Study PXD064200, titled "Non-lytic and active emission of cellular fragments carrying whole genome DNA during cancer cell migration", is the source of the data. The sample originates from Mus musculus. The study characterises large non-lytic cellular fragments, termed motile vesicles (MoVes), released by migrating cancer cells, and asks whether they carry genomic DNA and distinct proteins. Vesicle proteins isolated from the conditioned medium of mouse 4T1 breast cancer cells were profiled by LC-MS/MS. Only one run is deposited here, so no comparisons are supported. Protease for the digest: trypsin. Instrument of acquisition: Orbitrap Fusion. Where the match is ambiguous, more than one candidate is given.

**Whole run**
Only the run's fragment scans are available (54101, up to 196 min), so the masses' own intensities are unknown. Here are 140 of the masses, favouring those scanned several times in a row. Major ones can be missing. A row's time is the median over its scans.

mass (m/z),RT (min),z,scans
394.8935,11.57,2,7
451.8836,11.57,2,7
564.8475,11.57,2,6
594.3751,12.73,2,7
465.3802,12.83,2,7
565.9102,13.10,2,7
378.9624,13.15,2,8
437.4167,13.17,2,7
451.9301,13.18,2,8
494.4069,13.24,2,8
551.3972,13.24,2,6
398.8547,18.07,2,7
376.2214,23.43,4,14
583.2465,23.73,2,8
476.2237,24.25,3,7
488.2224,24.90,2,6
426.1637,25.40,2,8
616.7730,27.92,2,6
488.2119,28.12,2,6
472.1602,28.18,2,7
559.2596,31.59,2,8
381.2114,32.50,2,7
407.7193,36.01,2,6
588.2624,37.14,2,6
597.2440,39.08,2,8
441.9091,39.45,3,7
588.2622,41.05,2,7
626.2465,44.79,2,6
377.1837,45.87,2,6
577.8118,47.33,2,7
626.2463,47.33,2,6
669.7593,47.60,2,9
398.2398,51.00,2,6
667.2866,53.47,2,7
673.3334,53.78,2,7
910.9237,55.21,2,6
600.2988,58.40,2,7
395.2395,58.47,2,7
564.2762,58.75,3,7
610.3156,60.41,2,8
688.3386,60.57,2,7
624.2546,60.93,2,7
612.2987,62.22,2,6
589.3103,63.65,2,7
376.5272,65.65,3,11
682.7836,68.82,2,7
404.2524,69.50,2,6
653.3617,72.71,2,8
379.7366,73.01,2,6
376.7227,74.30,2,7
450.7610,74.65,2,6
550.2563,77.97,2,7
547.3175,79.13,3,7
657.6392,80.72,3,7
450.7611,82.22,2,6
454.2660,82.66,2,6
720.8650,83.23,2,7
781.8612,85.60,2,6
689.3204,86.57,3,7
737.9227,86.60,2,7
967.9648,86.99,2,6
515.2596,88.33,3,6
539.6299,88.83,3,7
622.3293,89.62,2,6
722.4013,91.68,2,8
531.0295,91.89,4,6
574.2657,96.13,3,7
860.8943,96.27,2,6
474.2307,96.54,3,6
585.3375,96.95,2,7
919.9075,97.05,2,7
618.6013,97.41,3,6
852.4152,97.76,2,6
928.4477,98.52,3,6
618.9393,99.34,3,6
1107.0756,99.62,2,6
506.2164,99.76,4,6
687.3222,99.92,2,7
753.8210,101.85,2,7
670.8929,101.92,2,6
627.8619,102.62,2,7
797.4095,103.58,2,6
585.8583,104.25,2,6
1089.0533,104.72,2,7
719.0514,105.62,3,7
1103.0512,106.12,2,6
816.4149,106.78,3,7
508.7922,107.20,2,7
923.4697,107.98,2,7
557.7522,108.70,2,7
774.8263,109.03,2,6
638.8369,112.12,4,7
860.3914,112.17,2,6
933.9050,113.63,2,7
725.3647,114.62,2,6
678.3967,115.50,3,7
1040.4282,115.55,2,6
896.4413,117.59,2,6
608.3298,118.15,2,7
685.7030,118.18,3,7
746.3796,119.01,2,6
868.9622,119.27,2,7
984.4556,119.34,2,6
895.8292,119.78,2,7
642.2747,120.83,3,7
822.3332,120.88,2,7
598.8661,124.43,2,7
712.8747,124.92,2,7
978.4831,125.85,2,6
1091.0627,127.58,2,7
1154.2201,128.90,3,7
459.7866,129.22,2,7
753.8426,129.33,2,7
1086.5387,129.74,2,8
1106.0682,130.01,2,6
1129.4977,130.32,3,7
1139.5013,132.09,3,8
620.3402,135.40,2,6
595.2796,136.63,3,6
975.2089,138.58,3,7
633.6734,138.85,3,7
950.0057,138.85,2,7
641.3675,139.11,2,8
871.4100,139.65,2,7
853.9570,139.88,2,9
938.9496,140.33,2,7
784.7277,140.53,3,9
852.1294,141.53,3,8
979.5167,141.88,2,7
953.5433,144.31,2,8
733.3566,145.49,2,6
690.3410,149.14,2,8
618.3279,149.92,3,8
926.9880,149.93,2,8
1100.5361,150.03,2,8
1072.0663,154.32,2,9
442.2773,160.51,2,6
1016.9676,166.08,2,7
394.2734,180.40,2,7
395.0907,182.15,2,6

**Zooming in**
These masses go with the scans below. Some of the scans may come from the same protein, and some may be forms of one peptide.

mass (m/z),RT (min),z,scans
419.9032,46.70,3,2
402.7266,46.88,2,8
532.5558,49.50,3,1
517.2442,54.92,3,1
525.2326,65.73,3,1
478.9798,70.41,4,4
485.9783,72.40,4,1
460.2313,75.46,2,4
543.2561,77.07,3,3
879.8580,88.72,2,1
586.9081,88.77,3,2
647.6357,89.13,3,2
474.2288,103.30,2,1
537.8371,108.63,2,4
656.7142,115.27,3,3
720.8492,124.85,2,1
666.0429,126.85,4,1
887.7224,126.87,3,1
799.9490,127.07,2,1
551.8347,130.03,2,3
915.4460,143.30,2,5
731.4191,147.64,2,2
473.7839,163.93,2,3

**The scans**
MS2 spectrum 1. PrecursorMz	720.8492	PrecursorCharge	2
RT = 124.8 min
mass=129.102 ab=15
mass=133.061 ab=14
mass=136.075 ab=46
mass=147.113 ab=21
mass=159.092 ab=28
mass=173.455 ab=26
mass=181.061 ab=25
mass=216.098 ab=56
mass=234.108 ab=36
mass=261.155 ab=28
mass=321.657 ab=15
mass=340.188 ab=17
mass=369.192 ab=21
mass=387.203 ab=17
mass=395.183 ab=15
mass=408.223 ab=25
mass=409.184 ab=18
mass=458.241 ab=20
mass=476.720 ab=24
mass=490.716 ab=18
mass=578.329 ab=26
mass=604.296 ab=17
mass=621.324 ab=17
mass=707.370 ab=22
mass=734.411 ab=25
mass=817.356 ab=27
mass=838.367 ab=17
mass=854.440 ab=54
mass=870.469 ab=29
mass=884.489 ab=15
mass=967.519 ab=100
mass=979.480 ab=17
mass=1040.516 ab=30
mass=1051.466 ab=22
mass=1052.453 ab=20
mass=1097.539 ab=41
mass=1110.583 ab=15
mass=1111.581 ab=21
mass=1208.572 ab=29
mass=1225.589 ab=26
Identified fragments: 147.113 [y1 +K] | 261.155 [y2 +N] | 408.223 [y3 +F] | 578.329 [y5 +GL] | 707.370 [y6 +E] | 854.440 [y7 +F] | 1040.516 [y8 +W] | 1097.539 [y9 +G] | 1225.589 [y10 +Q] | 216.098 [b2 +SQ] | 129.102 [y1-H2O] | 1208.572 [y10-NH3] | 604.296 [y10-H2O(2+)] | 159.092 [imm W]
Call: SQQGWFEGLFNK, probability 99%

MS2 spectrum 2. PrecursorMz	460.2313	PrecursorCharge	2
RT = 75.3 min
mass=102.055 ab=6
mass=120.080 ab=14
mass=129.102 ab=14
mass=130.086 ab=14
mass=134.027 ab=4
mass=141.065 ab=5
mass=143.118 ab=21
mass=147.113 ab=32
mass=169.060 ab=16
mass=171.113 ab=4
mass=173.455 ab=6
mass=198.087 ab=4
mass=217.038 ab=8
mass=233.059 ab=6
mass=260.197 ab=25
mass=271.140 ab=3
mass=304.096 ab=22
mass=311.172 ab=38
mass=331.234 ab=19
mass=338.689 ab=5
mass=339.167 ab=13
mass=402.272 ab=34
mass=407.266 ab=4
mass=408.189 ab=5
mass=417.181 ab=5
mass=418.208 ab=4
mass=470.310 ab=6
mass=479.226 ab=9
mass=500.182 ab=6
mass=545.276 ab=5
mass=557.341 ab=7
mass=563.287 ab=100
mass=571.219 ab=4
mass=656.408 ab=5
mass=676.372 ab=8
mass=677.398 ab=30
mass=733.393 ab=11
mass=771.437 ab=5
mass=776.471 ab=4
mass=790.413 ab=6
Identified fragments: 147.113 [y1 +K] | 260.197 [y2 +L] | 331.234 [y3 +A] | 402.272 [y4 +A] | 563.287 [y5 +C[Carboxymethyl]] | 676.372 [y6 +L] | 338.689 [y6(2+)] | 733.393 [y7 +G] | 790.413 [y8 +G] | 129.102 [y1-H2O] | 130.086 [y1-NH3] | 169.060 [b2-H2O] | 339.167 [b4-H2O] | 500.182 [b5-H2O] | 571.219 [b6-H2O] | 102.055 [a1] | 143.118 [int(GL-CO)] | 171.113 [int(GL)] | 233.059 [int(C[Carboxymethyl]A)] | 304.096 [int(C[Carboxymethyl]AA)] | 417.181 [int(LC[Carboxymethyl]AA)]
Call: EGGLC[Carboxymethyl]AALK, probability 99%

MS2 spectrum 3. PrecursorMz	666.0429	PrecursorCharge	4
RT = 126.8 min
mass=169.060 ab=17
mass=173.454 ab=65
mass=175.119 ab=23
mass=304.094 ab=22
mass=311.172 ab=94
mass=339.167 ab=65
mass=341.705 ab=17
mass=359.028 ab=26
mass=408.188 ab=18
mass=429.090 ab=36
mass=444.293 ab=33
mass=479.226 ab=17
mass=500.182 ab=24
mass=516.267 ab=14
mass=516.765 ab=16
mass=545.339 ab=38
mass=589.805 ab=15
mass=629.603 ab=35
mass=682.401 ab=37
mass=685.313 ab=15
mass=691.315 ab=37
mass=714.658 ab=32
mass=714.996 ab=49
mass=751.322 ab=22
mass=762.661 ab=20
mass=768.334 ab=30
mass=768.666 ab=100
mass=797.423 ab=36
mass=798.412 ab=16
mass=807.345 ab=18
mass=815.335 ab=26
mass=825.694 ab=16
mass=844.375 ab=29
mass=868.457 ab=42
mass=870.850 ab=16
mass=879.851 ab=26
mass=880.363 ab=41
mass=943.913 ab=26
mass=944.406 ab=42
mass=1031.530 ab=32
Identified fragments: 175.119 [y1 +R] | 444.293 [y4 +GLV] | 545.339 [y5 +T] | 682.401 [y6 +H] | 341.705 [y6(2+)] | 797.423 [y7 +D] | 868.457 [y8 +A] | 1031.530 [y9 +Y] | 516.267 [y9(2+)] | 589.805 [y10(2+) +F] | 815.335 [y13(2+) +EC[Carboxymethyl]C[Carboxymethyl]] | 879.851 [y14(2+) +E] | 943.913 [y15(2+) +K] | 629.603 [y15(3+)] | 714.658 [y18(3+) +AAL] | 768.334 [y19(3+) +C[Carboxymethyl]] | 870.850 [y14-H2O(2+)] | 169.060 [b2-H2O] | 339.167 [b4-H2O] | 500.182 [b5-H2O] | 304.094 [int(C[Carboxymethyl]AA)] | 516.765 [y9(2+) isotope] | 714.996 [y18(3+) isotope] | 768.666 [y19(3+) isotope] | 944.406 [y15(2+) isotope]
Call: EGGLC[Carboxymethyl]AALKEEC[Carboxymethyl]C[Carboxymethyl]FYADHTGLVR picked at isotope +2, probability 90%; EGGLC[Carboxymethyl]AALKEEC[Carboxymethyl]C[Carboxymethyl]FYADHTGIVR picked at isotope +2, probability 10%

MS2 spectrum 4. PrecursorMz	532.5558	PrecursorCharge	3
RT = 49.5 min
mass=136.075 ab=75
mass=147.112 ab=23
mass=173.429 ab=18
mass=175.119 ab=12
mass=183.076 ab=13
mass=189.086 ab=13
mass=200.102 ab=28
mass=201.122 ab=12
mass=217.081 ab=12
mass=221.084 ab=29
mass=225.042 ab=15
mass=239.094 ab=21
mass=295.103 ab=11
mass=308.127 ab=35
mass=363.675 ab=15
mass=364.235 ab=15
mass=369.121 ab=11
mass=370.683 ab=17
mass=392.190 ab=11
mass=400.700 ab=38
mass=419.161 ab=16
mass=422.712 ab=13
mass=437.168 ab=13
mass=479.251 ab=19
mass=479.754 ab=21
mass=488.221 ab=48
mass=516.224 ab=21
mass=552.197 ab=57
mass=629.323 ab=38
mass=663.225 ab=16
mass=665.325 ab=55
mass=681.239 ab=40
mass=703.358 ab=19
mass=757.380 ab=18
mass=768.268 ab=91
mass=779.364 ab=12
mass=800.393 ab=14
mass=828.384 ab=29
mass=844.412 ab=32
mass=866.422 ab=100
Identified fragments: 147.112 [y1 +K] | 308.127 [y2 +C[Carboxymethyl]] | 437.168 [y3 +E] | 552.197 [y4 +D] | 681.239 [y5 +E] | 768.268 [y6 +S] | 364.235 [b3 +IIH] | 665.325 [b6 +EDG] | 828.384 [b7 +Y] | 419.161 [y3-H2O] | 663.225 [y5-H2O] | 800.393 [a7] | 189.086 [int(SE-CO)] | 217.081 [int(SE)] | 136.075 [imm Y]
Call: IIHEDGYSEDEC[Carboxymethyl]K, probability 99%

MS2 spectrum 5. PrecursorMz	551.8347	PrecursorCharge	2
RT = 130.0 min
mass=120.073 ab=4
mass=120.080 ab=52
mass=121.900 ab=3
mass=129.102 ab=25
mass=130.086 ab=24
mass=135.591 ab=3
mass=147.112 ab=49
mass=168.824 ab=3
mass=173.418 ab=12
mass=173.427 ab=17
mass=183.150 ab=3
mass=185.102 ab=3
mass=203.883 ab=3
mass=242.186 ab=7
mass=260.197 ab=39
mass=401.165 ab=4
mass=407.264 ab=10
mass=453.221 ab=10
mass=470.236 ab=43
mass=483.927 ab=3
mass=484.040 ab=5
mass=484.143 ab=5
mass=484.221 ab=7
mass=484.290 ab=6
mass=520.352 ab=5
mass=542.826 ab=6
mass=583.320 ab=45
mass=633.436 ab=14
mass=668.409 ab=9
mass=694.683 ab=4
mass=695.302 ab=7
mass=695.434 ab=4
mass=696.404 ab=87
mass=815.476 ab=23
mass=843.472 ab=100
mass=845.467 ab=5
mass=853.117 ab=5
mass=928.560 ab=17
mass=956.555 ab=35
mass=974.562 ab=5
Identified fragments: 147.112 [y1 +K] | 260.197 [y2 +L] | 407.264 [y3 +F] | 520.352 [y4 +L] | 633.436 [y5 +L] | 185.102 [b1 +[Formyl]-R] | 470.236 [b4 +GLD] | 583.320 [b5 +L] | 696.404 [b6 +L] | 843.472 [b7 +F] | 956.555 [b8 +L] | 129.102 [y1-H2O] | 130.086 [y1-NH3] | 242.186 [y2-H2O] | 668.409 [a6] | 815.476 [a7] | 928.560 [a8] | 542.826 [parent-H2O(2+)] | 120.080 [imm F]
Call: [Formyl]-RGLDLLFLK, probability 85%; other, probability 15%

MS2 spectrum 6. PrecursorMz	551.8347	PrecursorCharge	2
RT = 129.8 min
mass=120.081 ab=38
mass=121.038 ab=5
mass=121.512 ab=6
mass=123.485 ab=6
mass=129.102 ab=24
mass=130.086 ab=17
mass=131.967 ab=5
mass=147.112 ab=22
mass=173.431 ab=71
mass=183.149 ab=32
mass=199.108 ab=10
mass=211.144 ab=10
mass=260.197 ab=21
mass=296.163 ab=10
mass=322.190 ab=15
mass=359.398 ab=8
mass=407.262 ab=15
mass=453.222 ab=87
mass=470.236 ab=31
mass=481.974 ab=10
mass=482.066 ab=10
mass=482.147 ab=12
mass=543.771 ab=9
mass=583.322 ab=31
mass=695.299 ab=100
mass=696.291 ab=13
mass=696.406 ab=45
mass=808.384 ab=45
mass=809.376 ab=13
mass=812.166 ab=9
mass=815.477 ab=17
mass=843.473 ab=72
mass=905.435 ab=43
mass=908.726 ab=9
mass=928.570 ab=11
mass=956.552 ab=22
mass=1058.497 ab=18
The same precursor as scan 5 and at about the same time. The peaks in common include that scan's b4, b5, b6, b7, b8, y1, y2 and y3.
Identified fragments: 147.112 [y1 +K] | 260.197 [y2 +L] | 407.262 [y3 +F] | 470.236 [b4] | 583.322 [b5 +L] | 696.406 [b6 +L] | 843.473 [b7 +F] | 956.552 [b8 +L] | 129.102 [y1-H2O] | 130.086 [y1-NH3] | 815.477 [a7] | 120.081 [imm F]
Call: [Formyl]-RGLDLLFLK, probability 55%; other, probability 45%

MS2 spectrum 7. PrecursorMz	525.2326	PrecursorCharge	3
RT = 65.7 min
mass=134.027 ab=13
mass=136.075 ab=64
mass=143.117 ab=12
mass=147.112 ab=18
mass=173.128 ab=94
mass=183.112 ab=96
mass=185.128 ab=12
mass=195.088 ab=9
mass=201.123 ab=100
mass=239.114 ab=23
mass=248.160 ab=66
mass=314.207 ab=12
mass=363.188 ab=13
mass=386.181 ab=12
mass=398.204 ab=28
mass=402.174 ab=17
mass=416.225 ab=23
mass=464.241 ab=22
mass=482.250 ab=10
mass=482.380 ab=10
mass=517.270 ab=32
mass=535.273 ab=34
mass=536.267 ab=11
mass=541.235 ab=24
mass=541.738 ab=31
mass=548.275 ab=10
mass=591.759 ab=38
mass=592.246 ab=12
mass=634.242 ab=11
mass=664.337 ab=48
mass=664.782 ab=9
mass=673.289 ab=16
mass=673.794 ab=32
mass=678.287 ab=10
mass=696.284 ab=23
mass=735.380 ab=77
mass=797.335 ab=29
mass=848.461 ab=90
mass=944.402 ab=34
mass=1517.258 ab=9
Identified fragments: 147.112 [y1 +K] | 248.160 [y2 +T] | 363.188 [y3 +D] | 464.241 [y4 +T] | 535.273 [y5 +A] | 696.284 [y6 +C[Carboxymethyl]] | 797.335 [y7 +T] | 944.402 [y8 +F] | 541.235 [y9(2+) +H] | 591.759 [y10(2+) +T] | 673.289 [y11(2+) +Y] | 664.782 [y11-NH3(2+)] | 201.123 [a2] | 239.114 [int(TH)] | 386.181 [int(THF)] | 402.174 [int(YTH)] | 136.075 [imm Y] | 541.738 [y9(2+) isotope]
Call: EVYTHFTC[Carboxymethyl]ATDTK, probability 99%

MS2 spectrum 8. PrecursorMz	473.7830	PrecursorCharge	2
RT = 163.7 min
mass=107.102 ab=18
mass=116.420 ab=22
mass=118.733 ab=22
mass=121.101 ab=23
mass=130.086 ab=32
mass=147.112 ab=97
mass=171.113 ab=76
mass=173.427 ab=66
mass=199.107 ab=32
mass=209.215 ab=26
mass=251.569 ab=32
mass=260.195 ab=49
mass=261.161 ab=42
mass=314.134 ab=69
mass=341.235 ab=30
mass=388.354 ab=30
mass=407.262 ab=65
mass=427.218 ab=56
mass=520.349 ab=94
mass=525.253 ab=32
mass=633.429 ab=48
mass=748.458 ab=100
Against scan 5, this peptide measures about 156.10 Da lighter. Shared peaks include that scan's y1, y2, y3, y4 and y5. Moved by the same mass: scan 5's b4 to 314.134 (b3 here), b5 to 427.218 (b4 here).
Identified fragments: 147.112 [y1 +K] | 260.195 [y2 +L] | 407.262 [y3 +F] | 520.349 [y4 +L] | 633.429 [y5 +L] | 748.458 [y6 +D] | 199.107 [b2 +[Formyl]-GL] | 314.134 [b3 +D] | 427.218 [b4 +L] | 130.086 [y1-NH3] | 171.113 [a2] | 261.161 [int(LF)]
Call: [Formyl]-GLDLLFLK, probability 90%

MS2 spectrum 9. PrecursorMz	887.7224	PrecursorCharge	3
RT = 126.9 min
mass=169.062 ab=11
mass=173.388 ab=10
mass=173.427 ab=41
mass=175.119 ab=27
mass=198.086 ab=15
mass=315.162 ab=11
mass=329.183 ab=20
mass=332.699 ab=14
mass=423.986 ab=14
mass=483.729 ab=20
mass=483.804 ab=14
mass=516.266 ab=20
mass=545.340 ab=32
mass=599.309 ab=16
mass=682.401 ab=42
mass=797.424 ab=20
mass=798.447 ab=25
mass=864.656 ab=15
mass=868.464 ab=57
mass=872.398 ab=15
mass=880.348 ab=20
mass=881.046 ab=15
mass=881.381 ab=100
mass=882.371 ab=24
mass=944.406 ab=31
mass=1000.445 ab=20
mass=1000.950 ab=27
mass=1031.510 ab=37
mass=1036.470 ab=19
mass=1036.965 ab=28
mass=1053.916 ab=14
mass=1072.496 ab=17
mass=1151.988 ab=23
Identified fragments: 175.119 [y1 +R] | 545.340 [y5] | 682.401 [y6 +H] | 797.424 [y7 +D] | 868.464 [y8 +A] | 516.266 [y9(2+) +Y] | 1000.445 [y16(2+)] | 1151.988 [y19(2+) +C[Carboxymethyl]AA] | 332.699 [y6-H2O(2+)] | 169.062 [b2-H2O] | 881.046 [parent-H2O(3+)] | 881.381 [parent-NH3(3+)] | 1000.950 [y16(2+) isotope]
Call: EGGLC[Carboxymethyl]AALKEEC[Carboxymethyl]C[Carboxymethyl]FYADHTGLVR picked at isotope +2, probability 80%; EGGLC[Carboxymethyl]AALKEEC[Carboxymethyl]C[Carboxymethyl]FYADHTGIVR picked at isotope +2, probability 10%

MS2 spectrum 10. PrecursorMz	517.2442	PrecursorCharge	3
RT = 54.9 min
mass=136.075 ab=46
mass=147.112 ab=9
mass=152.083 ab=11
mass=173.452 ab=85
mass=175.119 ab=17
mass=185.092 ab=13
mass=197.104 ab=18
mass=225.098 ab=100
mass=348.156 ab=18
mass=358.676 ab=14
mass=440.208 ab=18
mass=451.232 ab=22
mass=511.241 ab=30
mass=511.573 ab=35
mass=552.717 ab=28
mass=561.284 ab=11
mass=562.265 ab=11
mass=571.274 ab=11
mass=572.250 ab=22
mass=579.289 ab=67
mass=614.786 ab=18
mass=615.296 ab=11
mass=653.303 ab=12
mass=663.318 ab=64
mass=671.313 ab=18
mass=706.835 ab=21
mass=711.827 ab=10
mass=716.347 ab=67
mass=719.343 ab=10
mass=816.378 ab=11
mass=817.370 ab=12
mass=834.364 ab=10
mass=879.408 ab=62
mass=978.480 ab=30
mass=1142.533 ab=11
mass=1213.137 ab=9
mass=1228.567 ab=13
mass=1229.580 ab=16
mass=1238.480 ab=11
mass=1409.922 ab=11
Identified fragments: 175.119 [y1 +R] | 451.232 [y3 +FE] | 579.289 [y4 +Q] | 716.347 [y5 +H] | 358.676 [y5(2+)] | 879.408 [y6 +Y] | 440.208 [y6(2+)] | 978.480 [y7 +V] | 571.274 [y8(2+) +Y] | 1228.567 [y9 +S] | 614.786 [y9(2+)] | 663.318 [y10(2+) +P] | 706.835 [y11(2+) +S] | 225.098 [b2 +HS] | 572.250 [b5 +PSY] | 671.313 [b6 +V] | 561.284 [y4-H2O] | 562.265 [y4-NH3] | 653.303 [b6-H2O] | 197.104 [a2] | 511.241 [parent-H2O(3+)] | 511.573 [parent-NH3(3+)] | 185.092 [int(SP)] | 348.156 [int(PSY)] | 136.075 [imm Y] | 1229.580 [y9 isotope]
Call: HSPSYVYHQFER, probability 99%

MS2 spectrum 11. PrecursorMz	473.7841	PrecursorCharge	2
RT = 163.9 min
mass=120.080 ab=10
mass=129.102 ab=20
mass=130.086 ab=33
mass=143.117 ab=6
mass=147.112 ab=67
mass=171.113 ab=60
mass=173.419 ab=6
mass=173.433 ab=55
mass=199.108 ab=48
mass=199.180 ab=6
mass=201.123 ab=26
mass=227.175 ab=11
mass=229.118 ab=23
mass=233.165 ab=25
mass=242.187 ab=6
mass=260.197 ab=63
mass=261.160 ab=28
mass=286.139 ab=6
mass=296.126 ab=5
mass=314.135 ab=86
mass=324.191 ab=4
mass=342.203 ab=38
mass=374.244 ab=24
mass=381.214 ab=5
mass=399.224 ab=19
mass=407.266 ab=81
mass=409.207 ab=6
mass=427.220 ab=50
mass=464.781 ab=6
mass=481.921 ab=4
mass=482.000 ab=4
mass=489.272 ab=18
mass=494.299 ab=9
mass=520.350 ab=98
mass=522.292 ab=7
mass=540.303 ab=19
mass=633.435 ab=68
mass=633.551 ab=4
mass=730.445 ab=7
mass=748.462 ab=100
The same precursor as scan 8 and at about the same time. The peaks in common include scan 8's b3, b4, y1, y2, y3, y4, y5 and y6.
Identified fragments: 147.112 [y1 +K] | 260.197 [y2 +L] | 407.266 [y3 +F] | 520.350 [y4 +L] | 633.435 [y5 +L] | 748.462 [y6 +D] | 199.108 [b2 +[Formyl]-GL] | 314.135 [b3 +D] | 427.220 [b4 +L] | 540.303 [b5 +L] | 129.102 [y1-H2O] | 130.086 [y1-NH3] | 242.187 [y2-H2O] | 730.445 [y6-H2O] | 296.126 [b3-H2O] | 409.207 [b4-H2O] | 522.292 [b5-H2O] | 171.113 [a2] | 286.139 [a3] | 399.224 [a4] | 464.781 [parent-H2O(2+)] | 199.180 [int(LL-CO)] | 201.123 [int(LD-CO)] | 227.175 [int(LL)] | 229.118 [int(LD)] | 233.165 [int(LF-CO)] | 261.160 [int(LF)] | 342.203 [int(LDL)] | 374.244 [int(LLF)] | 489.272 [int(DLLF)] | 120.080 [imm F]
Call: [Formyl]-GLDLLFLK, probability 85%; other, probability 15%

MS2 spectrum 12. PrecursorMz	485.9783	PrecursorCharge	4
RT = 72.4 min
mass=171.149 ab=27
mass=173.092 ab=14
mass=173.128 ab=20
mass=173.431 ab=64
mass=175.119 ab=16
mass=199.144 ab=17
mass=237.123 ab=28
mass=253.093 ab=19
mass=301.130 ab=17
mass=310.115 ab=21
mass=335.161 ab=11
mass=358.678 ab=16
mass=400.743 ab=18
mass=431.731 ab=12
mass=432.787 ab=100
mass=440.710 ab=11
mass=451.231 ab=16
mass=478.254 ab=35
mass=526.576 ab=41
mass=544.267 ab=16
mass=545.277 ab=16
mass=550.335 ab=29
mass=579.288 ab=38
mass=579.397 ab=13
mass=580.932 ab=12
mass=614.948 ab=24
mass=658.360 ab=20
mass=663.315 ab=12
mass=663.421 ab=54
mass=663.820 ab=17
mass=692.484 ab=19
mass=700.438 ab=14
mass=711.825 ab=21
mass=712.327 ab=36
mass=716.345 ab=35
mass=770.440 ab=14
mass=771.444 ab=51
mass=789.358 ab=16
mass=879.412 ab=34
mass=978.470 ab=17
Compared with scan 10, the neutral mass is about 391.17 Da heavier. Recurring here: scan 10's y1, y3, y4, y5, y5(2+), y6, y7 and y10(2+).
Identified fragments: 175.119 [y1 +R] | 451.231 [y3 +FE] | 579.288 [y4 +Q] | 716.345 [y5 +H] | 358.678 [y5(2+)] | 879.412 [y6 +Y] | 978.470 [y7 +V] | 663.315 [y10(2+) +PSY] | 789.358 [y12(2+) +HS[Formyl]] | 526.576 [y12(3+)] | 580.932 [y13(3+) +Y] | 711.825 [y11-H2O(2+)] | 712.327 [y11-NH3(2+)] | 173.128 [a2] | 663.820 [y10(2+) isotope]
Call: VTYHS[Formyl]PSYVYHQFER, probability 55%; [Formyl]-VTYHSPSYVYHQFER, probability 20%; VTYHSPS[Formyl]YVYHQFER, probability 5%; VT[Formyl]YHSPSYVYHQFER, probability 5%; other, probability 15%

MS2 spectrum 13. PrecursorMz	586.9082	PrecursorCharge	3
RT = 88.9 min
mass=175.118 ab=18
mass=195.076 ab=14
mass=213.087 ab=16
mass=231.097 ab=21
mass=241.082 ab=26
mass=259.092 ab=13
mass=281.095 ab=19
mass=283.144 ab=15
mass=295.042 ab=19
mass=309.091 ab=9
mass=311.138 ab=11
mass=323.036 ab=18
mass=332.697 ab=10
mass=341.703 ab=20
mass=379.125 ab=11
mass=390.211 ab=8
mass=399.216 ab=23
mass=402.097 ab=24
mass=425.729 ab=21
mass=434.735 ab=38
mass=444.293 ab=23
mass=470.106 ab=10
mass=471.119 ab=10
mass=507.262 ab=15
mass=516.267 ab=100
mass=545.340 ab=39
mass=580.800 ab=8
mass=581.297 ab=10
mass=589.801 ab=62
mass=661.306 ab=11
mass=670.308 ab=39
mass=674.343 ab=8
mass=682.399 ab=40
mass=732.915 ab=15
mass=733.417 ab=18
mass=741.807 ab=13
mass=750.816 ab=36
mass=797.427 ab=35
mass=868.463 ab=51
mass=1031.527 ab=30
Identified fragments: 175.118 [y1 +R] | 444.293 [y4 +GLV] | 545.340 [y5 +T] | 682.399 [y6 +H] | 341.703 [y6(2+)] | 797.427 [y7 +D] | 399.216 [y7(2+)] | 868.463 [y8 +A] | 434.735 [y8(2+)] | 1031.527 [y9 +Y] | 516.267 [y9(2+)] | 589.801 [y10(2+) +F] | 670.308 [y11(2+) +C[Carboxymethyl]] | 750.816 [y12(2+) +C[Carboxymethyl]] | 259.092 [b2 +EE] | 332.697 [y6-H2O(2+)] | 390.211 [y7-H2O(2+)] | 425.729 [y8-H2O(2+)] | 507.262 [y9-H2O(2+)] | 580.800 [y10-H2O(2+)] | 661.306 [y11-H2O(2+)] | 741.807 [y12-H2O(2+)] | 241.082 [b2-H2O] | 402.097 [b3-H2O] | 231.097 [a2] | 281.095 [int(C[Carboxymethyl]F-CO)] | 283.144 [int(FY-CO)] | 295.042 [int(C[Carboxymethyl]C[Carboxymethyl]-CO)] | 309.091 [int(C[Carboxymethyl]F)] | 311.138 [int(FY)] | 323.036 [int(C[Carboxymethyl]C[Carboxymethyl])] | 470.106 [int(C[Carboxymethyl]C[Carboxymethyl]F)] | 581.297 [y10-H2O(2+) isotope]
Call: EEC[Carboxymethyl]C[Carboxymethyl]FYADHTGLVR, probability 80%; EEC[Carboxymethyl]C[Carboxymethyl]FYADHTGIVR, probability 15%

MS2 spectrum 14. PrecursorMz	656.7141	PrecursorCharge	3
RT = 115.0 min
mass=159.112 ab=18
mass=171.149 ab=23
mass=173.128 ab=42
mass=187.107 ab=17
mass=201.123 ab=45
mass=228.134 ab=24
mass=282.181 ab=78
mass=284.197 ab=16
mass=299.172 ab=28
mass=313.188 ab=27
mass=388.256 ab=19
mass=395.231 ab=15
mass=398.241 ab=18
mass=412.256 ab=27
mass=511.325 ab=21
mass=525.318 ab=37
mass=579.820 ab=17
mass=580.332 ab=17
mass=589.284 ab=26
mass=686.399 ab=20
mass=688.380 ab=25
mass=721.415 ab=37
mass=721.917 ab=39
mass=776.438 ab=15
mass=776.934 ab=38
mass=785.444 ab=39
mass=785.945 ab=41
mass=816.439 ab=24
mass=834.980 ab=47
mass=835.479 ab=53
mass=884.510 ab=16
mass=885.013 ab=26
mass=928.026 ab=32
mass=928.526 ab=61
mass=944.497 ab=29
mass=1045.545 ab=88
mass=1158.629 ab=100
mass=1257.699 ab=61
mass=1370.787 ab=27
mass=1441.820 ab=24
Identified fragments: 388.256 [y3 +QLK] | 525.318 [y4 +H] | 688.380 [y5 +Y] | 816.439 [y6 +Q] | 944.497 [y7 +Q] | 1045.545 [y8 +T] | 1158.629 [y9 +L] | 579.820 [y9(2+)] | 1257.699 [y10 +V] | 1370.787 [y11 +L] | 1441.820 [y12 +A] | 721.415 [y12(2+)] | 785.444 [y13(2+) +Q] | 834.980 [y14(2+) +V] | 884.510 [y15(2+) +V] | 928.026 [y16(2+) +S] | 201.123 [b2 +IS] | 776.438 [y13-H2O(2+)] | 776.934 [y13-NH3(2+)] | 282.181 [b3-H2O] | 173.128 [a2] | 159.112 [int(SV-CO)] | 187.107 [int(SV)] | 228.134 [int(VQ)] | 284.197 [int(ALV)] | 299.172 [int(VQA)] | 313.188 [int(QAL)] | 398.241 [int(VVQA)] | 412.256 [int(VQAL)] | 721.917 [y12(2+) isotope] | 785.945 [y13(2+) isotope] | 835.479 [y14(2+) isotope] | 885.013 [y15(2+) isotope] | 928.526 [y16(2+) isotope]
Call: ISVVQALVLTQQYHQLK, probability 99%

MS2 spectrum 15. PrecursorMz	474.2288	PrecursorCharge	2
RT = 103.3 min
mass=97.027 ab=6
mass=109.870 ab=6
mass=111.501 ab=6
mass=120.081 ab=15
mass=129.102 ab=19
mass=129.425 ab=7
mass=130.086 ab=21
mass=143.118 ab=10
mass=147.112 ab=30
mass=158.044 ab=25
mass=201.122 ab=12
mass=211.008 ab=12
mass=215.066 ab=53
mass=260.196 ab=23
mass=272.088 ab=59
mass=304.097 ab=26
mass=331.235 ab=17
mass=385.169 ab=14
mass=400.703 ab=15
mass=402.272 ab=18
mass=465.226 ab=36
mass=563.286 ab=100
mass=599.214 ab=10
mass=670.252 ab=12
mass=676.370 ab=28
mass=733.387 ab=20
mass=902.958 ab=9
Against scan 2, this peptide measures about 28.00 Da heavier. Shared peaks include scan 2's y1, y2, y3, y4, y5, y6 and y7.
Identified fragments: 147.112 [y1 +K] | 260.196 [y2 +L] | 331.235 [y3 +A] | 402.272 [y4 +A] | 563.286 [y5 +C[Carboxymethyl]] | 676.370 [y6 +L] | 733.387 [y7 +G] | 158.044 [b1 +[Formyl]-E] | 215.066 [b2 +G] | 272.088 [b3 +G] | 385.169 [b4 +L] | 129.102 [y1-H2O] | 130.086 [y1-NH3] | 599.214 [b6-H2O] | 670.252 [b7-H2O] | 465.226 [parent-H2O(2+)] | 304.097 [int(C[Carboxymethyl]AA)]
Call: [Formyl]-EGGLC[Carboxymethyl]AALK, probability 90%

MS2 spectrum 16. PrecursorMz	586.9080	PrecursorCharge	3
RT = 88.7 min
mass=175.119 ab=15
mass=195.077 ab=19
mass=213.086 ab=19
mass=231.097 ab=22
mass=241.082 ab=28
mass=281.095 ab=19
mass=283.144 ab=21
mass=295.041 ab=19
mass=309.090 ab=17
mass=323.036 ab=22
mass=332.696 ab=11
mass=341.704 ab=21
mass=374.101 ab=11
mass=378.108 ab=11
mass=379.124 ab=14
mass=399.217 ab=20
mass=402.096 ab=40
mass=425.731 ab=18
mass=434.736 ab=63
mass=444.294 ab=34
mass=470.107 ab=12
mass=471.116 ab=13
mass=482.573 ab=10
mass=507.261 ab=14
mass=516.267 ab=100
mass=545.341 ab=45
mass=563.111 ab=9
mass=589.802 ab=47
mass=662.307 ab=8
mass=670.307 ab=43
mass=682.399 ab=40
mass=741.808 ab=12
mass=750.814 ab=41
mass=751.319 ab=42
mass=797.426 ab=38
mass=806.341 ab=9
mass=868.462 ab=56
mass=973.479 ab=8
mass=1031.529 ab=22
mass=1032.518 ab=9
Identified fragments: 175.119 [y1 +R] | 444.294 [y4 +GLV] | 545.341 [y5 +T] | 682.399 [y6 +H] | 341.704 [y6(2+)] | 797.426 [y7 +D] | 399.217 [y7(2+)] | 868.462 [y8 +A] | 434.736 [y8(2+)] | 1031.529 [y9 +Y] | 516.267 [y9(2+)] | 589.802 [y10(2+) +F] | 670.307 [y11(2+) +C[Carboxymethyl]] | 750.814 [y12(2+) +C[Carboxymethyl]] | 332.696 [y6-H2O(2+)] | 425.731 [y8-H2O(2+)] | 507.261 [y9-H2O(2+)] | 741.808 [y12-H2O(2+)] | 241.082 [b2-H2O] | 402.096 [b3-H2O] | 563.111 [b4-H2O] | 231.097 [a2] | 281.095 [int(C[Carboxymethyl]F-CO)] | 295.041 [int(C[Carboxymethyl]C[Carboxymethyl]-CO)] | 309.090 [int(C[Carboxymethyl]F)] | 323.036 [int(C[Carboxymethyl]C[Carboxymethyl])] | 470.107 [int(C[Carboxymethyl]C[Carboxymethyl]F)] | 751.319 [y12(2+) isotope]
Call: EEC[Carboxymethyl]C[Carboxymethyl]FYADHTGLVR, probability 80%; EEC[Carboxymethyl]C[Carboxymethyl]FYADHTGIVR, probability 15%

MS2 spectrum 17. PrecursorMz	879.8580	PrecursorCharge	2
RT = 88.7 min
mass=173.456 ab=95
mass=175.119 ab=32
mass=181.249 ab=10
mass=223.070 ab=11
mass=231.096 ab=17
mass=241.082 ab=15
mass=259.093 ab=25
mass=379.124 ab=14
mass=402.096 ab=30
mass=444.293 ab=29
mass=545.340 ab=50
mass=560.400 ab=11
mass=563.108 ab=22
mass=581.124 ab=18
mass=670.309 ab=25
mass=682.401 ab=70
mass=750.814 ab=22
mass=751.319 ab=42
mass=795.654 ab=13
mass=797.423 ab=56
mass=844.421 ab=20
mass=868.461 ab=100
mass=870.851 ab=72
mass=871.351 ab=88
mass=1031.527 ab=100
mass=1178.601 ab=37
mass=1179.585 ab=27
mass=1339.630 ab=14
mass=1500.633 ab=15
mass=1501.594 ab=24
Identified fragments: 175.119 [y1 +R] | 444.293 [y4 +GLV] | 545.340 [y5 +T] | 682.401 [y6 +H] | 797.423 [y7 +D] | 868.461 [y8 +A] | 1031.527 [y9 +Y] | 1178.601 [y10 +F] | 1339.630 [y11 +C[Carboxymethyl]] | 670.309 [y11(2+)] | 1500.633 [y12 +C[Carboxymethyl]] | 750.814 [y12(2+)] | 259.093 [b2 +EE] | 581.124 [b4 +C[Carboxymethyl]C[Carboxymethyl]] | 241.082 [b2-H2O] | 402.096 [b3-H2O] | 563.108 [b4-H2O] | 231.096 [a2] | 870.851 [parent-H2O(2+)] | 871.351 [parent-NH3(2+)]
Call: EEC[Carboxymethyl]C[Carboxymethyl]FYADHTGLVR, probability 80%; EEC[Carboxymethyl]C[Carboxymethyl]FYADHTGIVR, probability 15%

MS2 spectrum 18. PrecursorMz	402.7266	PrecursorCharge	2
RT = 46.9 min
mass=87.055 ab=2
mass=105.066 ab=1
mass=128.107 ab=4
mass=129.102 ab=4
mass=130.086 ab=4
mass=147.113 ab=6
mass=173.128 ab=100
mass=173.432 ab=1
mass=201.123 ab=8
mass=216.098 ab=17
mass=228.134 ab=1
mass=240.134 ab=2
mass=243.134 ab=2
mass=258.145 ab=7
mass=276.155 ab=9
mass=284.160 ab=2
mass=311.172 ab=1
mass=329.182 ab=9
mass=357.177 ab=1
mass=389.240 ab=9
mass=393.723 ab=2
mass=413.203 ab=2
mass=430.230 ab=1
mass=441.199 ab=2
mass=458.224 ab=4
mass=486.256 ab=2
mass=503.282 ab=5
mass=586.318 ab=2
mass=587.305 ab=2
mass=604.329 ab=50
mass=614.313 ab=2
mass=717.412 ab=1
Identified fragments: 147.113 [y1 +K] | 276.155 [y2 +E] | 389.240 [y3 +L] | 503.282 [y4 +N] | 604.329 [y5 +T] | 717.412 [y6 +I] | 201.123 [b2 +SI] | 129.102 [y1-H2O] | 130.086 [y1-NH3] | 258.145 [y2-H2O] | 486.256 [y4-NH3] | 586.318 [y5-H2O] | 587.305 [y5-NH3] | 284.160 [b3-H2O] | 173.128 [a2] | 393.723 [parent-H2O(2+)] | 216.098 [int(TN)] | 228.134 [int(NL)] | 243.134 [int(LE)] | 311.172 [int(ITN-H2O)] | 329.182 [int(ITN)] | 357.177 [int(NLE)] | 458.224 [int(TNLE)] | 87.055 [imm N]
Call: SITNLEK, probability 99%

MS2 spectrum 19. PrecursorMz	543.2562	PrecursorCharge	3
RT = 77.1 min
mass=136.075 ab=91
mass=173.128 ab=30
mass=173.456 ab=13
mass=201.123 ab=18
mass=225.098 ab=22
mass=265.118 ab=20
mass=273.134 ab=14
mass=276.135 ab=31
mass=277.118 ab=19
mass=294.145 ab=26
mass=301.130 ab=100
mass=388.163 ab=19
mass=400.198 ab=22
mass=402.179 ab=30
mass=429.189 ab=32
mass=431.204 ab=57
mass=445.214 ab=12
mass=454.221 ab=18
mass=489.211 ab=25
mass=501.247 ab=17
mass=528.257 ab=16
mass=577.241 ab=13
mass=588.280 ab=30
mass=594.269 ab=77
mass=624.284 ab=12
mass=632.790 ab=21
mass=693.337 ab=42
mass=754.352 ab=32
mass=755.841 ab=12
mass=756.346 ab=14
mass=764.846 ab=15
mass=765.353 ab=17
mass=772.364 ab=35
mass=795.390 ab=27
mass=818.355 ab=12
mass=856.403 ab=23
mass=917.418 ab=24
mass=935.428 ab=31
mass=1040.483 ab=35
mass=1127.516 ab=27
Identified fragments: 294.145 [y2 +QF] | 431.204 [y3 +H] | 594.269 [y4 +Y] | 693.337 [y5 +V] | 856.403 [y6 +Y] | 1040.483 [y8 +PS] | 1127.516 [y9 +S] | 632.790 [y10(2+) +H] | 764.846 [y12(2+) +TY] | 201.123 [b2 +VT] | 501.247 [b4 +YH] | 588.280 [b5 +S] | 772.364 [b7 +PS] | 935.428 [b8 +Y] | 276.135 [y2-H2O] | 277.118 [y2-NH3] | 577.241 [y4-NH3] | 624.284 [y10-NH3(2+)] | 755.841 [y12-H2O(2+)] | 754.352 [b7-H2O] | 917.418 [b8-H2O] | 173.128 [a2] | 225.098 [int(HS)] | 265.118 [int(TY)] | 273.134 [int(YH-CO)] | 301.130 [int(YH)] | 388.163 [int(YHS)] | 400.198 [int(VYH)] | 402.179 [int(TYH)] | 429.189 [int(YHQ)] | 489.211 [int(TYHS)] | 528.257 [int(VYHQ)] | 136.075 [imm Y] | 756.346 [y12-H2O(2+) isotope] | 765.353 [y12(2+) isotope]
Call: VTYHSPSYVYHQF, probability 99%

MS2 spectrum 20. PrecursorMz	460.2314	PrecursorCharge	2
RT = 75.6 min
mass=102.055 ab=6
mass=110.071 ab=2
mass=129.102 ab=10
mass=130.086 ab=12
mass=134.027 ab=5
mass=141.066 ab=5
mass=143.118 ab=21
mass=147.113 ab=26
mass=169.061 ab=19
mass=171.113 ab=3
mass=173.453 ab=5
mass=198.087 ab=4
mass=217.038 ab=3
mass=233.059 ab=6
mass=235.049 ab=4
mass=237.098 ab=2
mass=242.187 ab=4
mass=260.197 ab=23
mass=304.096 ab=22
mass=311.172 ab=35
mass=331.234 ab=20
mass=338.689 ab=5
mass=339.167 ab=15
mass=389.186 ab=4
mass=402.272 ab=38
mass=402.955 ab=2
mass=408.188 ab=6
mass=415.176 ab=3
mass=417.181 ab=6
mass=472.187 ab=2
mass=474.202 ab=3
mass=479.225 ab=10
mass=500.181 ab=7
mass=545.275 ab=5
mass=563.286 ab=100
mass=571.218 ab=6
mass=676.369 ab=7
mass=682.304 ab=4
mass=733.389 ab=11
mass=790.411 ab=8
Same precursor as scan 2 and at about the same time. Recurring here: scan 2's y2, y3, y4, y5, y6, y6(2+), y7 and y8.
Identified fragments: 147.113 [y1 +K] | 260.197 [y2 +L] | 331.234 [y3 +A] | 402.272 [y4 +A] | 563.286 [y5 +C[Carboxymethyl]] | 676.369 [y6 +L] | 338.689 [y6(2+)] | 733.389 [y7 +G] | 790.411 [y8 +G] | 129.102 [y1-H2O] | 130.086 [y1-NH3] | 242.187 [y2-H2O] | 169.061 [b2-H2O] | 339.167 [b4-H2O] | 500.181 [b5-H2O] | 571.218 [b6-H2O] | 102.055 [a1] | 143.118 [int(GL-CO)] | 171.113 [int(GL)] | 233.059 [int(C[Carboxymethyl]A)] | 304.096 [int(C[Carboxymethyl]AA)] | 417.181 [int(LC[Carboxymethyl]AA)]
Call: EGGLC[Carboxymethyl]AALK, probability 99%

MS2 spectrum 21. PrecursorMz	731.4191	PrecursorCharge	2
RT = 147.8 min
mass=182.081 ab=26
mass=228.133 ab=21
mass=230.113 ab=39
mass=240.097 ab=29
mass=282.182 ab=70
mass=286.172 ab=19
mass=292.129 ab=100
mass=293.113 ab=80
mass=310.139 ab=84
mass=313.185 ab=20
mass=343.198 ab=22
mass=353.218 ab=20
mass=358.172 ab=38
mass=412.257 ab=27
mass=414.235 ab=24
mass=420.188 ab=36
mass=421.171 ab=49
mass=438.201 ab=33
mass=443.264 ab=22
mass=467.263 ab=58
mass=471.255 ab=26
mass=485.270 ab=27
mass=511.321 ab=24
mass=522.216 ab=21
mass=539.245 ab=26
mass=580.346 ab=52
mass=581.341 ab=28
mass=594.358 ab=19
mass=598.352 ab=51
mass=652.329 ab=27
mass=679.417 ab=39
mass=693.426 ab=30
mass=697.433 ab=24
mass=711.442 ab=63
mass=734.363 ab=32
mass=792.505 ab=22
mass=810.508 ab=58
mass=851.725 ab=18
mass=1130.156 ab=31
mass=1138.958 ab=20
Against scan 14, the neutral mass is about 506.30 Da lighter. Shifted by that mass: that scan's y5 to 182.081 (y1 here), y6 to 310.139 (y2 here), y7 to 438.201 (y3 here), y8 to 539.245 (y4 here), y9 to 652.329 (y5 here).
Identified fragments: 182.081 [y1 +Y] | 310.139 [y2 +Q] | 438.201 [y3 +Q] | 539.245 [y4 +T] | 652.329 [y5 +L] | 598.352 [b6] | 711.442 [b7 +L] | 810.508 [b8 +V] | 292.129 [y2-H2O] | 293.113 [y2-NH3] | 420.188 [y3-H2O] | 421.171 [y3-NH3] | 522.216 [y4-NH3] | 282.182 [b3-H2O] | 580.346 [b6-H2O] | 693.426 [b7-H2O] | 228.133 [int(VQ)] | 230.113 [int(TQ)] | 313.185 [int(QAL)] | 343.198 [int(LTQ)] | 358.172 [int(TQQ)] | 412.257 [int(VQAL)] | 414.235 [int(SVVQ)] | 471.255 [int(LTQQ)]
Call: ISVVQALVLTQQY, probability 99%

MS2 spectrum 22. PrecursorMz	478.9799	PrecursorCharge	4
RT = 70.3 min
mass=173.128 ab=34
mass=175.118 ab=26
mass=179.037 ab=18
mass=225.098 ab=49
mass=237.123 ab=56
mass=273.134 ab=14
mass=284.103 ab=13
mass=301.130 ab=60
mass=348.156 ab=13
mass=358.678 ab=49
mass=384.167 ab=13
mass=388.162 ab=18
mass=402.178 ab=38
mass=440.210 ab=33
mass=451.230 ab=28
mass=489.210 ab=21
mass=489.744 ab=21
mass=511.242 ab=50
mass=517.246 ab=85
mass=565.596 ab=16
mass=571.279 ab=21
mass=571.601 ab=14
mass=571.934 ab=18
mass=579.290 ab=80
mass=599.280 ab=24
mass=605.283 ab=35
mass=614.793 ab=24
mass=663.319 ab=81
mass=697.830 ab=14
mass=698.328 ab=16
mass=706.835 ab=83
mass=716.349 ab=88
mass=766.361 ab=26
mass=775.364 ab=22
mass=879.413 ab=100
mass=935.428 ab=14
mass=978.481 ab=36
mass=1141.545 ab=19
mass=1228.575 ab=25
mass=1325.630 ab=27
Against scan 19, the neutral mass is about 285.14 Da heavier. The peaks in common include that scan's b8. Moved by the same mass: scan 19's y2 to 579.290 (y4 here), y3 to 716.349 (y5 here), y4 to 879.413 (y6 here), y5 to 978.481 (y7 here), y6 to 1141.545 (y8 here).
Identified fragments: 175.118 [y1 +R] | 451.230 [y3 +FE] | 579.290 [y4 +Q] | 716.349 [y5 +H] | 358.678 [y5(2+)] | 879.413 [y6 +Y] | 440.210 [y6(2+)] | 978.481 [y7 +V] | 489.744 [y7(2+)] | 1141.545 [y8 +Y] | 571.279 [y8(2+)] | 1228.575 [y9 +S] | 614.793 [y9(2+)] | 1325.630 [y10 +P] | 663.319 [y10(2+)] | 706.835 [y11(2+) +S] | 775.364 [y12(2+) +H] | 517.246 [y12(3+)] | 571.601 [y13(3+) +Y] | 605.283 [y14(3+) +T] | 935.428 [b8] | 599.280 [b10(2+) +VY] | 697.830 [y11-H2O(2+)] | 766.361 [y12-H2O(2+)] | 173.128 [a2] | 225.098 [int(HS)] | 273.134 [int(YH-CO)] | 301.130 [int(YH)] | 348.156 [int(PSY)] | 384.167 [int(TYH-H2O)] | 388.162 [int(YHS)] | 402.178 [int(TYH)] | 489.210 [int(TYHS)] | 571.934 [y13(3+) isotope] | 698.328 [y11-H2O(2+) isotope]
Call: VTYHSPSYVYHQFER, probability 99%

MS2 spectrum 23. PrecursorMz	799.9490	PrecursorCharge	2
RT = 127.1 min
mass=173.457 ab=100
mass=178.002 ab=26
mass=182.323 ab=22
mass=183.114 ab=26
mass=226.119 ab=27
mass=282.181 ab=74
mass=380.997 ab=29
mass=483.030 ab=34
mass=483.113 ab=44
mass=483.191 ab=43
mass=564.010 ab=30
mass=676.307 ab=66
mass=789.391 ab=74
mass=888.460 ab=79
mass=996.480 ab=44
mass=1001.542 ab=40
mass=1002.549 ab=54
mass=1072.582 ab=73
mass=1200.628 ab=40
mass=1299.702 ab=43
Relative to scan 14, this peptide measures about 369.24 Da lighter. Shifted by that mass: that scan's y8 to 676.307 (y5 here), y9 to 789.391 (y6 here), y10 to 888.460 (y7 here), y11 to 1001.542 (y8 here), y12 to 1072.582 (y9 here).
Identified fragments: 676.307 [y5] | 789.391 [y6 +L] | 888.460 [y7 +V] | 1001.542 [y8 +L] | 1072.582 [y9 +A] | 1299.702 [y11 +VQ] | 183.114 [b2-H2O] | 282.181 [b3-H2O]
Call: ISVVQALVLTQQYH, probability 99%

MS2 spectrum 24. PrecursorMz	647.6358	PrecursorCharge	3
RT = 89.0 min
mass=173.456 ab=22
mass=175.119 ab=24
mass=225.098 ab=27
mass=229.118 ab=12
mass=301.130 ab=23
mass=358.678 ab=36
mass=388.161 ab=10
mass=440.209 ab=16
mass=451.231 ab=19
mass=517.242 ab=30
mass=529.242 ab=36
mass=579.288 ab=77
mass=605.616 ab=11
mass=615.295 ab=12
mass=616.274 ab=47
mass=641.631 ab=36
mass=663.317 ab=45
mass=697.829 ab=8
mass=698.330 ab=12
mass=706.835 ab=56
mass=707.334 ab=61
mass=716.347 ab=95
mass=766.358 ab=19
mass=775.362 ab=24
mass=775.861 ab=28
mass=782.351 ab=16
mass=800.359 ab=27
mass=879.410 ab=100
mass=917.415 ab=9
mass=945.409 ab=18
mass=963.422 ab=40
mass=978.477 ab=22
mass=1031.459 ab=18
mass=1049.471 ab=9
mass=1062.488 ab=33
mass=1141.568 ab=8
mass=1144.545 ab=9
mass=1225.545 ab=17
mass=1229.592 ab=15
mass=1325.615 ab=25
Against scan 22, the neutral mass is about 28.00 Da heavier. The peaks in common include scan 22's y6, y6(2+), y7, y10, y10(2+), y11(2+), y12(2+) and y12(3+). Moved by the same mass: scan 22's b8 to 963.422.
Identified fragments: 175.119 [y1 +R] | 451.231 [y3 +FE] | 579.288 [y4 +Q] | 716.347 [y5 +H] | 358.678 [y5(2+)] | 879.410 [y6 +Y] | 440.209 [y6(2+)] | 978.477 [y7 +V] | 1325.615 [y10 +PSY] | 663.317 [y10(2+)] | 706.835 [y11(2+) +S] | 775.362 [y12(2+) +H] | 517.242 [y12(3+)] | 229.118 [b2 +[Formyl]-VT] | 529.242 [b4 +YH] | 616.274 [b5 +S] | 800.359 [b7 +PS] | 963.422 [b8 +Y] | 1062.488 [b9 +V] | 1225.545 [b10 +Y] | 698.330 [y5-H2O] | 697.829 [y11-H2O(2+)] | 766.358 [y12-H2O(2+)] | 782.351 [b7-H2O] | 945.409 [b8-H2O] | 641.631 [parent-H2O(3+)] | 225.098 [int(HS)] | 301.130 [int(YH)] | 388.161 [int(YHS)] | 707.334 [y11(2+) isotope] | 775.861 [y12(2+) isotope]
Call: [Formyl]-VTYHSPSYVYHQFER, probability 70%; VT[Formyl]YHSPSYVYHQFER, probability 15%; other, probability 15%

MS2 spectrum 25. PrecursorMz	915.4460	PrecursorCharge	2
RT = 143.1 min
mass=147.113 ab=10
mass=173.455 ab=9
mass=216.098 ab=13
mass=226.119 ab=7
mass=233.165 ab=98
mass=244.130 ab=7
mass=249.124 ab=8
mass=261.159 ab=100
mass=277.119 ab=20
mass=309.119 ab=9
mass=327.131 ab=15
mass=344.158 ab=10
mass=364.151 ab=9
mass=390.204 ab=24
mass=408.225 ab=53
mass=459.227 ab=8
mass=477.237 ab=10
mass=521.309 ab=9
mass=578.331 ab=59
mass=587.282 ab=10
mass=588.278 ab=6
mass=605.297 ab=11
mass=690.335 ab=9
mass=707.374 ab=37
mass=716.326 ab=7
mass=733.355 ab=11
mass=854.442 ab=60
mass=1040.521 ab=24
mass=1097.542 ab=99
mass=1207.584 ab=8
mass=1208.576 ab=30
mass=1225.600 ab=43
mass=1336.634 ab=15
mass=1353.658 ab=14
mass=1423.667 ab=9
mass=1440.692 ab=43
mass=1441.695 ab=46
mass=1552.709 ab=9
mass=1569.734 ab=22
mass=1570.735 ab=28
Compared with scan 1, this peptide measures about 389.19 Da heavier. Shared peaks include scan 1's y1, y3, y5, y6, y7, y8, y9 and y10. Shifted by that mass: scan 1's b2 to 605.297 (b5 here).
Identified fragments: 147.113 [y1 +K] | 408.225 [y3 +FN] | 521.309 [y4 +L] | 578.331 [y5 +G] | 707.374 [y6 +E] | 854.442 [y7 +F] | 1040.521 [y8 +W] | 1097.542 [y9 +G] | 1225.600 [y10 +Q] | 1353.658 [y11 +Q] | 1440.692 [y12 +S] | 261.159 [b2 +LF] | 390.204 [b3 +E] | 477.237 [b4 +S] | 605.297 [b5 +Q] | 733.355 [b6 +Q] | 1569.734 [b13] | 244.130 [y2-NH3] | 1207.584 [y10-H2O] | 1208.576 [y10-NH3] | 1336.634 [y11-NH3] | 1423.667 [y12-NH3] | 459.227 [b4-H2O] | 587.282 [b5-H2O] | 716.326 [b6-NH3] | 1552.709 [b13-NH3] | 233.165 [a2] | 216.098 [int(SQ)] | 249.124 [int(FE-CO)] | 277.119 [int(FE)] | 344.158 [int(SQQ)] | 364.151 [int(FES)] | 1441.695 [y12 isotope] | 1570.735 [b13 isotope]
Call: LFESQQGWFEGLFNK, probability 99%

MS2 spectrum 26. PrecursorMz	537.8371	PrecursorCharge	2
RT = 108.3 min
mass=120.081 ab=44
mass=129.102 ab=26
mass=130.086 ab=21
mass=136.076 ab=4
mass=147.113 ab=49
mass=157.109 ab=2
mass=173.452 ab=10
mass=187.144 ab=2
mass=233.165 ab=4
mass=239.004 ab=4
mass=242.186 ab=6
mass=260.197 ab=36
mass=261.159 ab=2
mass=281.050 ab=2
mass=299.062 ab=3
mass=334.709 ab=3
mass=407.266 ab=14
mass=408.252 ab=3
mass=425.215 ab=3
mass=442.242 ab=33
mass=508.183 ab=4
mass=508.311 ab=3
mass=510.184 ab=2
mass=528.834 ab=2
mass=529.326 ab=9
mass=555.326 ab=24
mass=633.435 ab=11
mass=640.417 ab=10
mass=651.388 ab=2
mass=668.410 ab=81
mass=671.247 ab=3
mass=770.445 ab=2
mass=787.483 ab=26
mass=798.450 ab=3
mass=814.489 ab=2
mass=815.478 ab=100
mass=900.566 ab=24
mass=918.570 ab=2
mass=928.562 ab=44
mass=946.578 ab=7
Relative to scan 5, the neutral mass is about 28.00 Da lighter. Shared peaks include scan 5's y1, y2, y3 and y5. Moved by the same mass: that scan's b4 to 442.242, b5 to 555.326, b6 to 668.410, b7 to 815.478, b8 to 928.562.
Identified fragments: 147.113 [y1 +K] | 260.197 [y2 +L] | 407.266 [y3 +F] | 633.435 [y5 +LL] | 918.570 [y8 +GLD] | 442.242 [b4] | 555.326 [b5 +L] | 668.410 [b6 +L] | 334.709 [b6(2+)] | 815.478 [b7 +F] | 928.562 [b8 +L] | 129.102 [y1-H2O] | 130.086 [y1-NH3] | 242.186 [y2-H2O] | 425.215 [b4-NH3] | 651.388 [b6-NH3] | 798.450 [b7-NH3] | 640.417 [a6] | 787.483 [a7] | 900.566 [a8] | 528.834 [parent-H2O(2+)] | 529.326 [parent-NH3(2+)] | 233.165 [int(LF-CO)] | 261.159 [int(LF)] | 120.081 [imm F]
Call: RGLDLLFLK, probability 99%

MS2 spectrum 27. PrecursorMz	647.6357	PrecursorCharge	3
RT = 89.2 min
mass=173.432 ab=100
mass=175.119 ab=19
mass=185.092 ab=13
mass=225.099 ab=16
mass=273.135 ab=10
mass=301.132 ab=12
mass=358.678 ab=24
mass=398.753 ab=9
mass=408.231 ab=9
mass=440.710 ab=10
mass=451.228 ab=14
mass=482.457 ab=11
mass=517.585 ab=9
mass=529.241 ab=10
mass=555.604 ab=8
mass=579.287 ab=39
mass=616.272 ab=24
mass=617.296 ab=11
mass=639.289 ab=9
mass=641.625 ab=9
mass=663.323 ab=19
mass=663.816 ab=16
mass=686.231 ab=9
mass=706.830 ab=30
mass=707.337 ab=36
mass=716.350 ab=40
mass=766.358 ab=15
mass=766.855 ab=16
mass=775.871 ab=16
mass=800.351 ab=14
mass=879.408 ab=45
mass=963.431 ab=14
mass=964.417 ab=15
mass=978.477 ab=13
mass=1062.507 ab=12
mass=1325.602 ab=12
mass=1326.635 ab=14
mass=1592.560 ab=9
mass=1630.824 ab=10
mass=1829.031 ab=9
Relative to scan 22, the neutral mass is about 27.99 Da heavier. Shared peaks include that scan's y4, y5, y5(2+), y6, y7, y10, y10(2+) and y11(2+). Moved by the same mass: scan 22's b8 to 963.431.
Identified fragments: 175.119 [y1 +R] | 451.228 [y3 +FE] | 579.287 [y4 +Q] | 716.350 [y5 +H] | 358.678 [y5(2+)] | 879.408 [y6 +Y] | 978.477 [y7 +V] | 1325.602 [y10 +PSY] | 663.323 [y10(2+)] | 706.830 [y11(2+) +S] | 529.241 [b4] | 616.272 [b5 +S] | 800.351 [b7 +PS] | 963.431 [b8 +Y] | 1062.507 [b9 +V] | 766.358 [y12-H2O(2+)] | 766.855 [y12-NH3(2+)] | 641.625 [parent-H2O(3+)] | 185.092 [int(SP)] | 225.099 [int(HS)] | 273.135 [int(YH-CO)] | 301.132 [int(YH)] | 707.337 [y11(2+) isotope]
Call: [Formyl]-VTYHSPSYVYHQFER, probability 75%; VT[Formyl]YHSPSYVYHQFER, probability 10%; other, probability 15%

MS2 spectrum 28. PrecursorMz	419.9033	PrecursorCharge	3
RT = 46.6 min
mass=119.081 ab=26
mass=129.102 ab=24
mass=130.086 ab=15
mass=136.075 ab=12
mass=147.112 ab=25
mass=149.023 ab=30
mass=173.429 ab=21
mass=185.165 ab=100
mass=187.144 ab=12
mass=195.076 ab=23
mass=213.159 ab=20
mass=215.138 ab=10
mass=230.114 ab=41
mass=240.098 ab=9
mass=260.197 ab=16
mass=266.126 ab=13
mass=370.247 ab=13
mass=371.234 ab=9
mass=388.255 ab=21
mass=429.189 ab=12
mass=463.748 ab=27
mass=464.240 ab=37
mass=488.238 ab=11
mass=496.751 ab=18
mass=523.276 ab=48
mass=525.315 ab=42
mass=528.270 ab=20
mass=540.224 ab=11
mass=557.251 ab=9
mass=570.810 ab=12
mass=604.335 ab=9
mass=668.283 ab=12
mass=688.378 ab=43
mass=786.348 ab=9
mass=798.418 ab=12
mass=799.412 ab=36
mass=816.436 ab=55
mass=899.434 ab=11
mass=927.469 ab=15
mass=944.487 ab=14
Compared with scan 14, the neutral mass is about 710.43 Da lighter. Recurring here: that scan's y3, y4, y5, y6 and y7.
Identified fragments: 147.112 [y1 +K] | 260.197 [y2 +L] | 388.255 [y3 +Q] | 525.315 [y4 +H] | 688.378 [y5 +Y] | 816.436 [y6 +Q] | 944.487 [y7 +Q] | 523.276 [y8(2+) +T] | 213.159 [b2 +VL] | 129.102 [y1-H2O] | 130.086 [y1-NH3] | 370.247 [y3-H2O] | 371.234 [y3-NH3] | 799.412 [y6-NH3] | 927.469 [y7-NH3] | 464.240 [y7-NH3(2+)] | 570.810 [y9-H2O(2+)] | 185.165 [a2] | 187.144 [int(LT-CO)] | 215.138 [int(LT)] | 230.114 [int(TQ)] | 266.126 [int(HQ)] | 429.189 [int(QYH)] | 557.251 [int(QQYH)] | 136.075 [imm Y]
Call: VLTQQYHQLK, probability 99%

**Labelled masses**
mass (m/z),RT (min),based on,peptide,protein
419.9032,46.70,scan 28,VLTQQYHQLK,env
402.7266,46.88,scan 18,SITNLEK,env
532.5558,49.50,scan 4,IIHEDGYSEDEC[Carboxymethyl]K,Gnai3
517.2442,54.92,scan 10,HSPSYVYHQFER,env
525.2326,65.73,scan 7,EVYTHFTC[Carboxymethyl]ATDTK,Gnai3
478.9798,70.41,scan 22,VTYHSPSYVYHQFER,env
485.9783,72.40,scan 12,VTYHS[Formyl]PSYVYHQFER (site uncertain),env
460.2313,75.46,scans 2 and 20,EGGLC[Carboxymethyl]AALK,env (or a close relative)
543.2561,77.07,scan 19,VTYHSPSYVYHQF,env
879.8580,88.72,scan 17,EEC[Carboxymethyl]C[Carboxymethyl]FYADHTGLVR (I or L uncertain),env
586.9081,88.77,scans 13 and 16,EEC[Carboxymethyl]C[Carboxymethyl]FYADHTGLVR (I or L uncertain),env
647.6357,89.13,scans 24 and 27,[Formyl]-VTYHSPSYVYHQFER (site uncertain),env
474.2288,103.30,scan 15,[Formyl]-EGGLC[Carboxymethyl]AALK,env (or a close relative)
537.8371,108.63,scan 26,RGLDLLFLK,env (or a close relative)
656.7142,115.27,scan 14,ISVVQALVLTQQYHQLK,env
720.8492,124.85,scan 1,SQQGWFEGLFNK,env
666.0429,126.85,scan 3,EGGLC[Carboxymethyl]AALKEEC[Carboxymethyl]C[Carboxymethyl]FYADHTGLVR picked at isotope +2,env
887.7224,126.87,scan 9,EGGLC[Carboxymethyl]AALKEEC[Carboxymethyl]C[Carboxymethyl]FYADHTGLVR picked at isotope +2 (I or L uncertain),env
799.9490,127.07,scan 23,ISVVQALVLTQQYH,env
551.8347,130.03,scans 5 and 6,[Formyl]-RGLDLLFLK,env (or a close relative)
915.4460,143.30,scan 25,LFESQQGWFEGLFNK,env
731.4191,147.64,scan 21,ISVVQALVLTQQY,env
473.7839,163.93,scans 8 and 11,[Formyl]-GLDLLFLK,env (or a close relative)

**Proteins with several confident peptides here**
- Scans 1, 2, 3, 5, 8, 9, 10, 11, 12, 13, 14, 15, 16, 17, 18, 19, 20, 21, 22, 23, 24, 25, 26, 27 and 28: 15 peptides of Envelope glycoprotein (env, Q60589). These scans cover residues 450-464, 523-529, 543-574, 590-604 and 644-660 of its 669 residues. 3 of the peptides could also come from a close relative. Scan 6 may belong here too.
- Scans 4 and 7: 2 peptides of Guanine nucleotide-binding protein G(i) subunit alpha-3 (Gnai3, Q9DC51). These scans cover residues 55-67 and 318-330 of its 354 residues.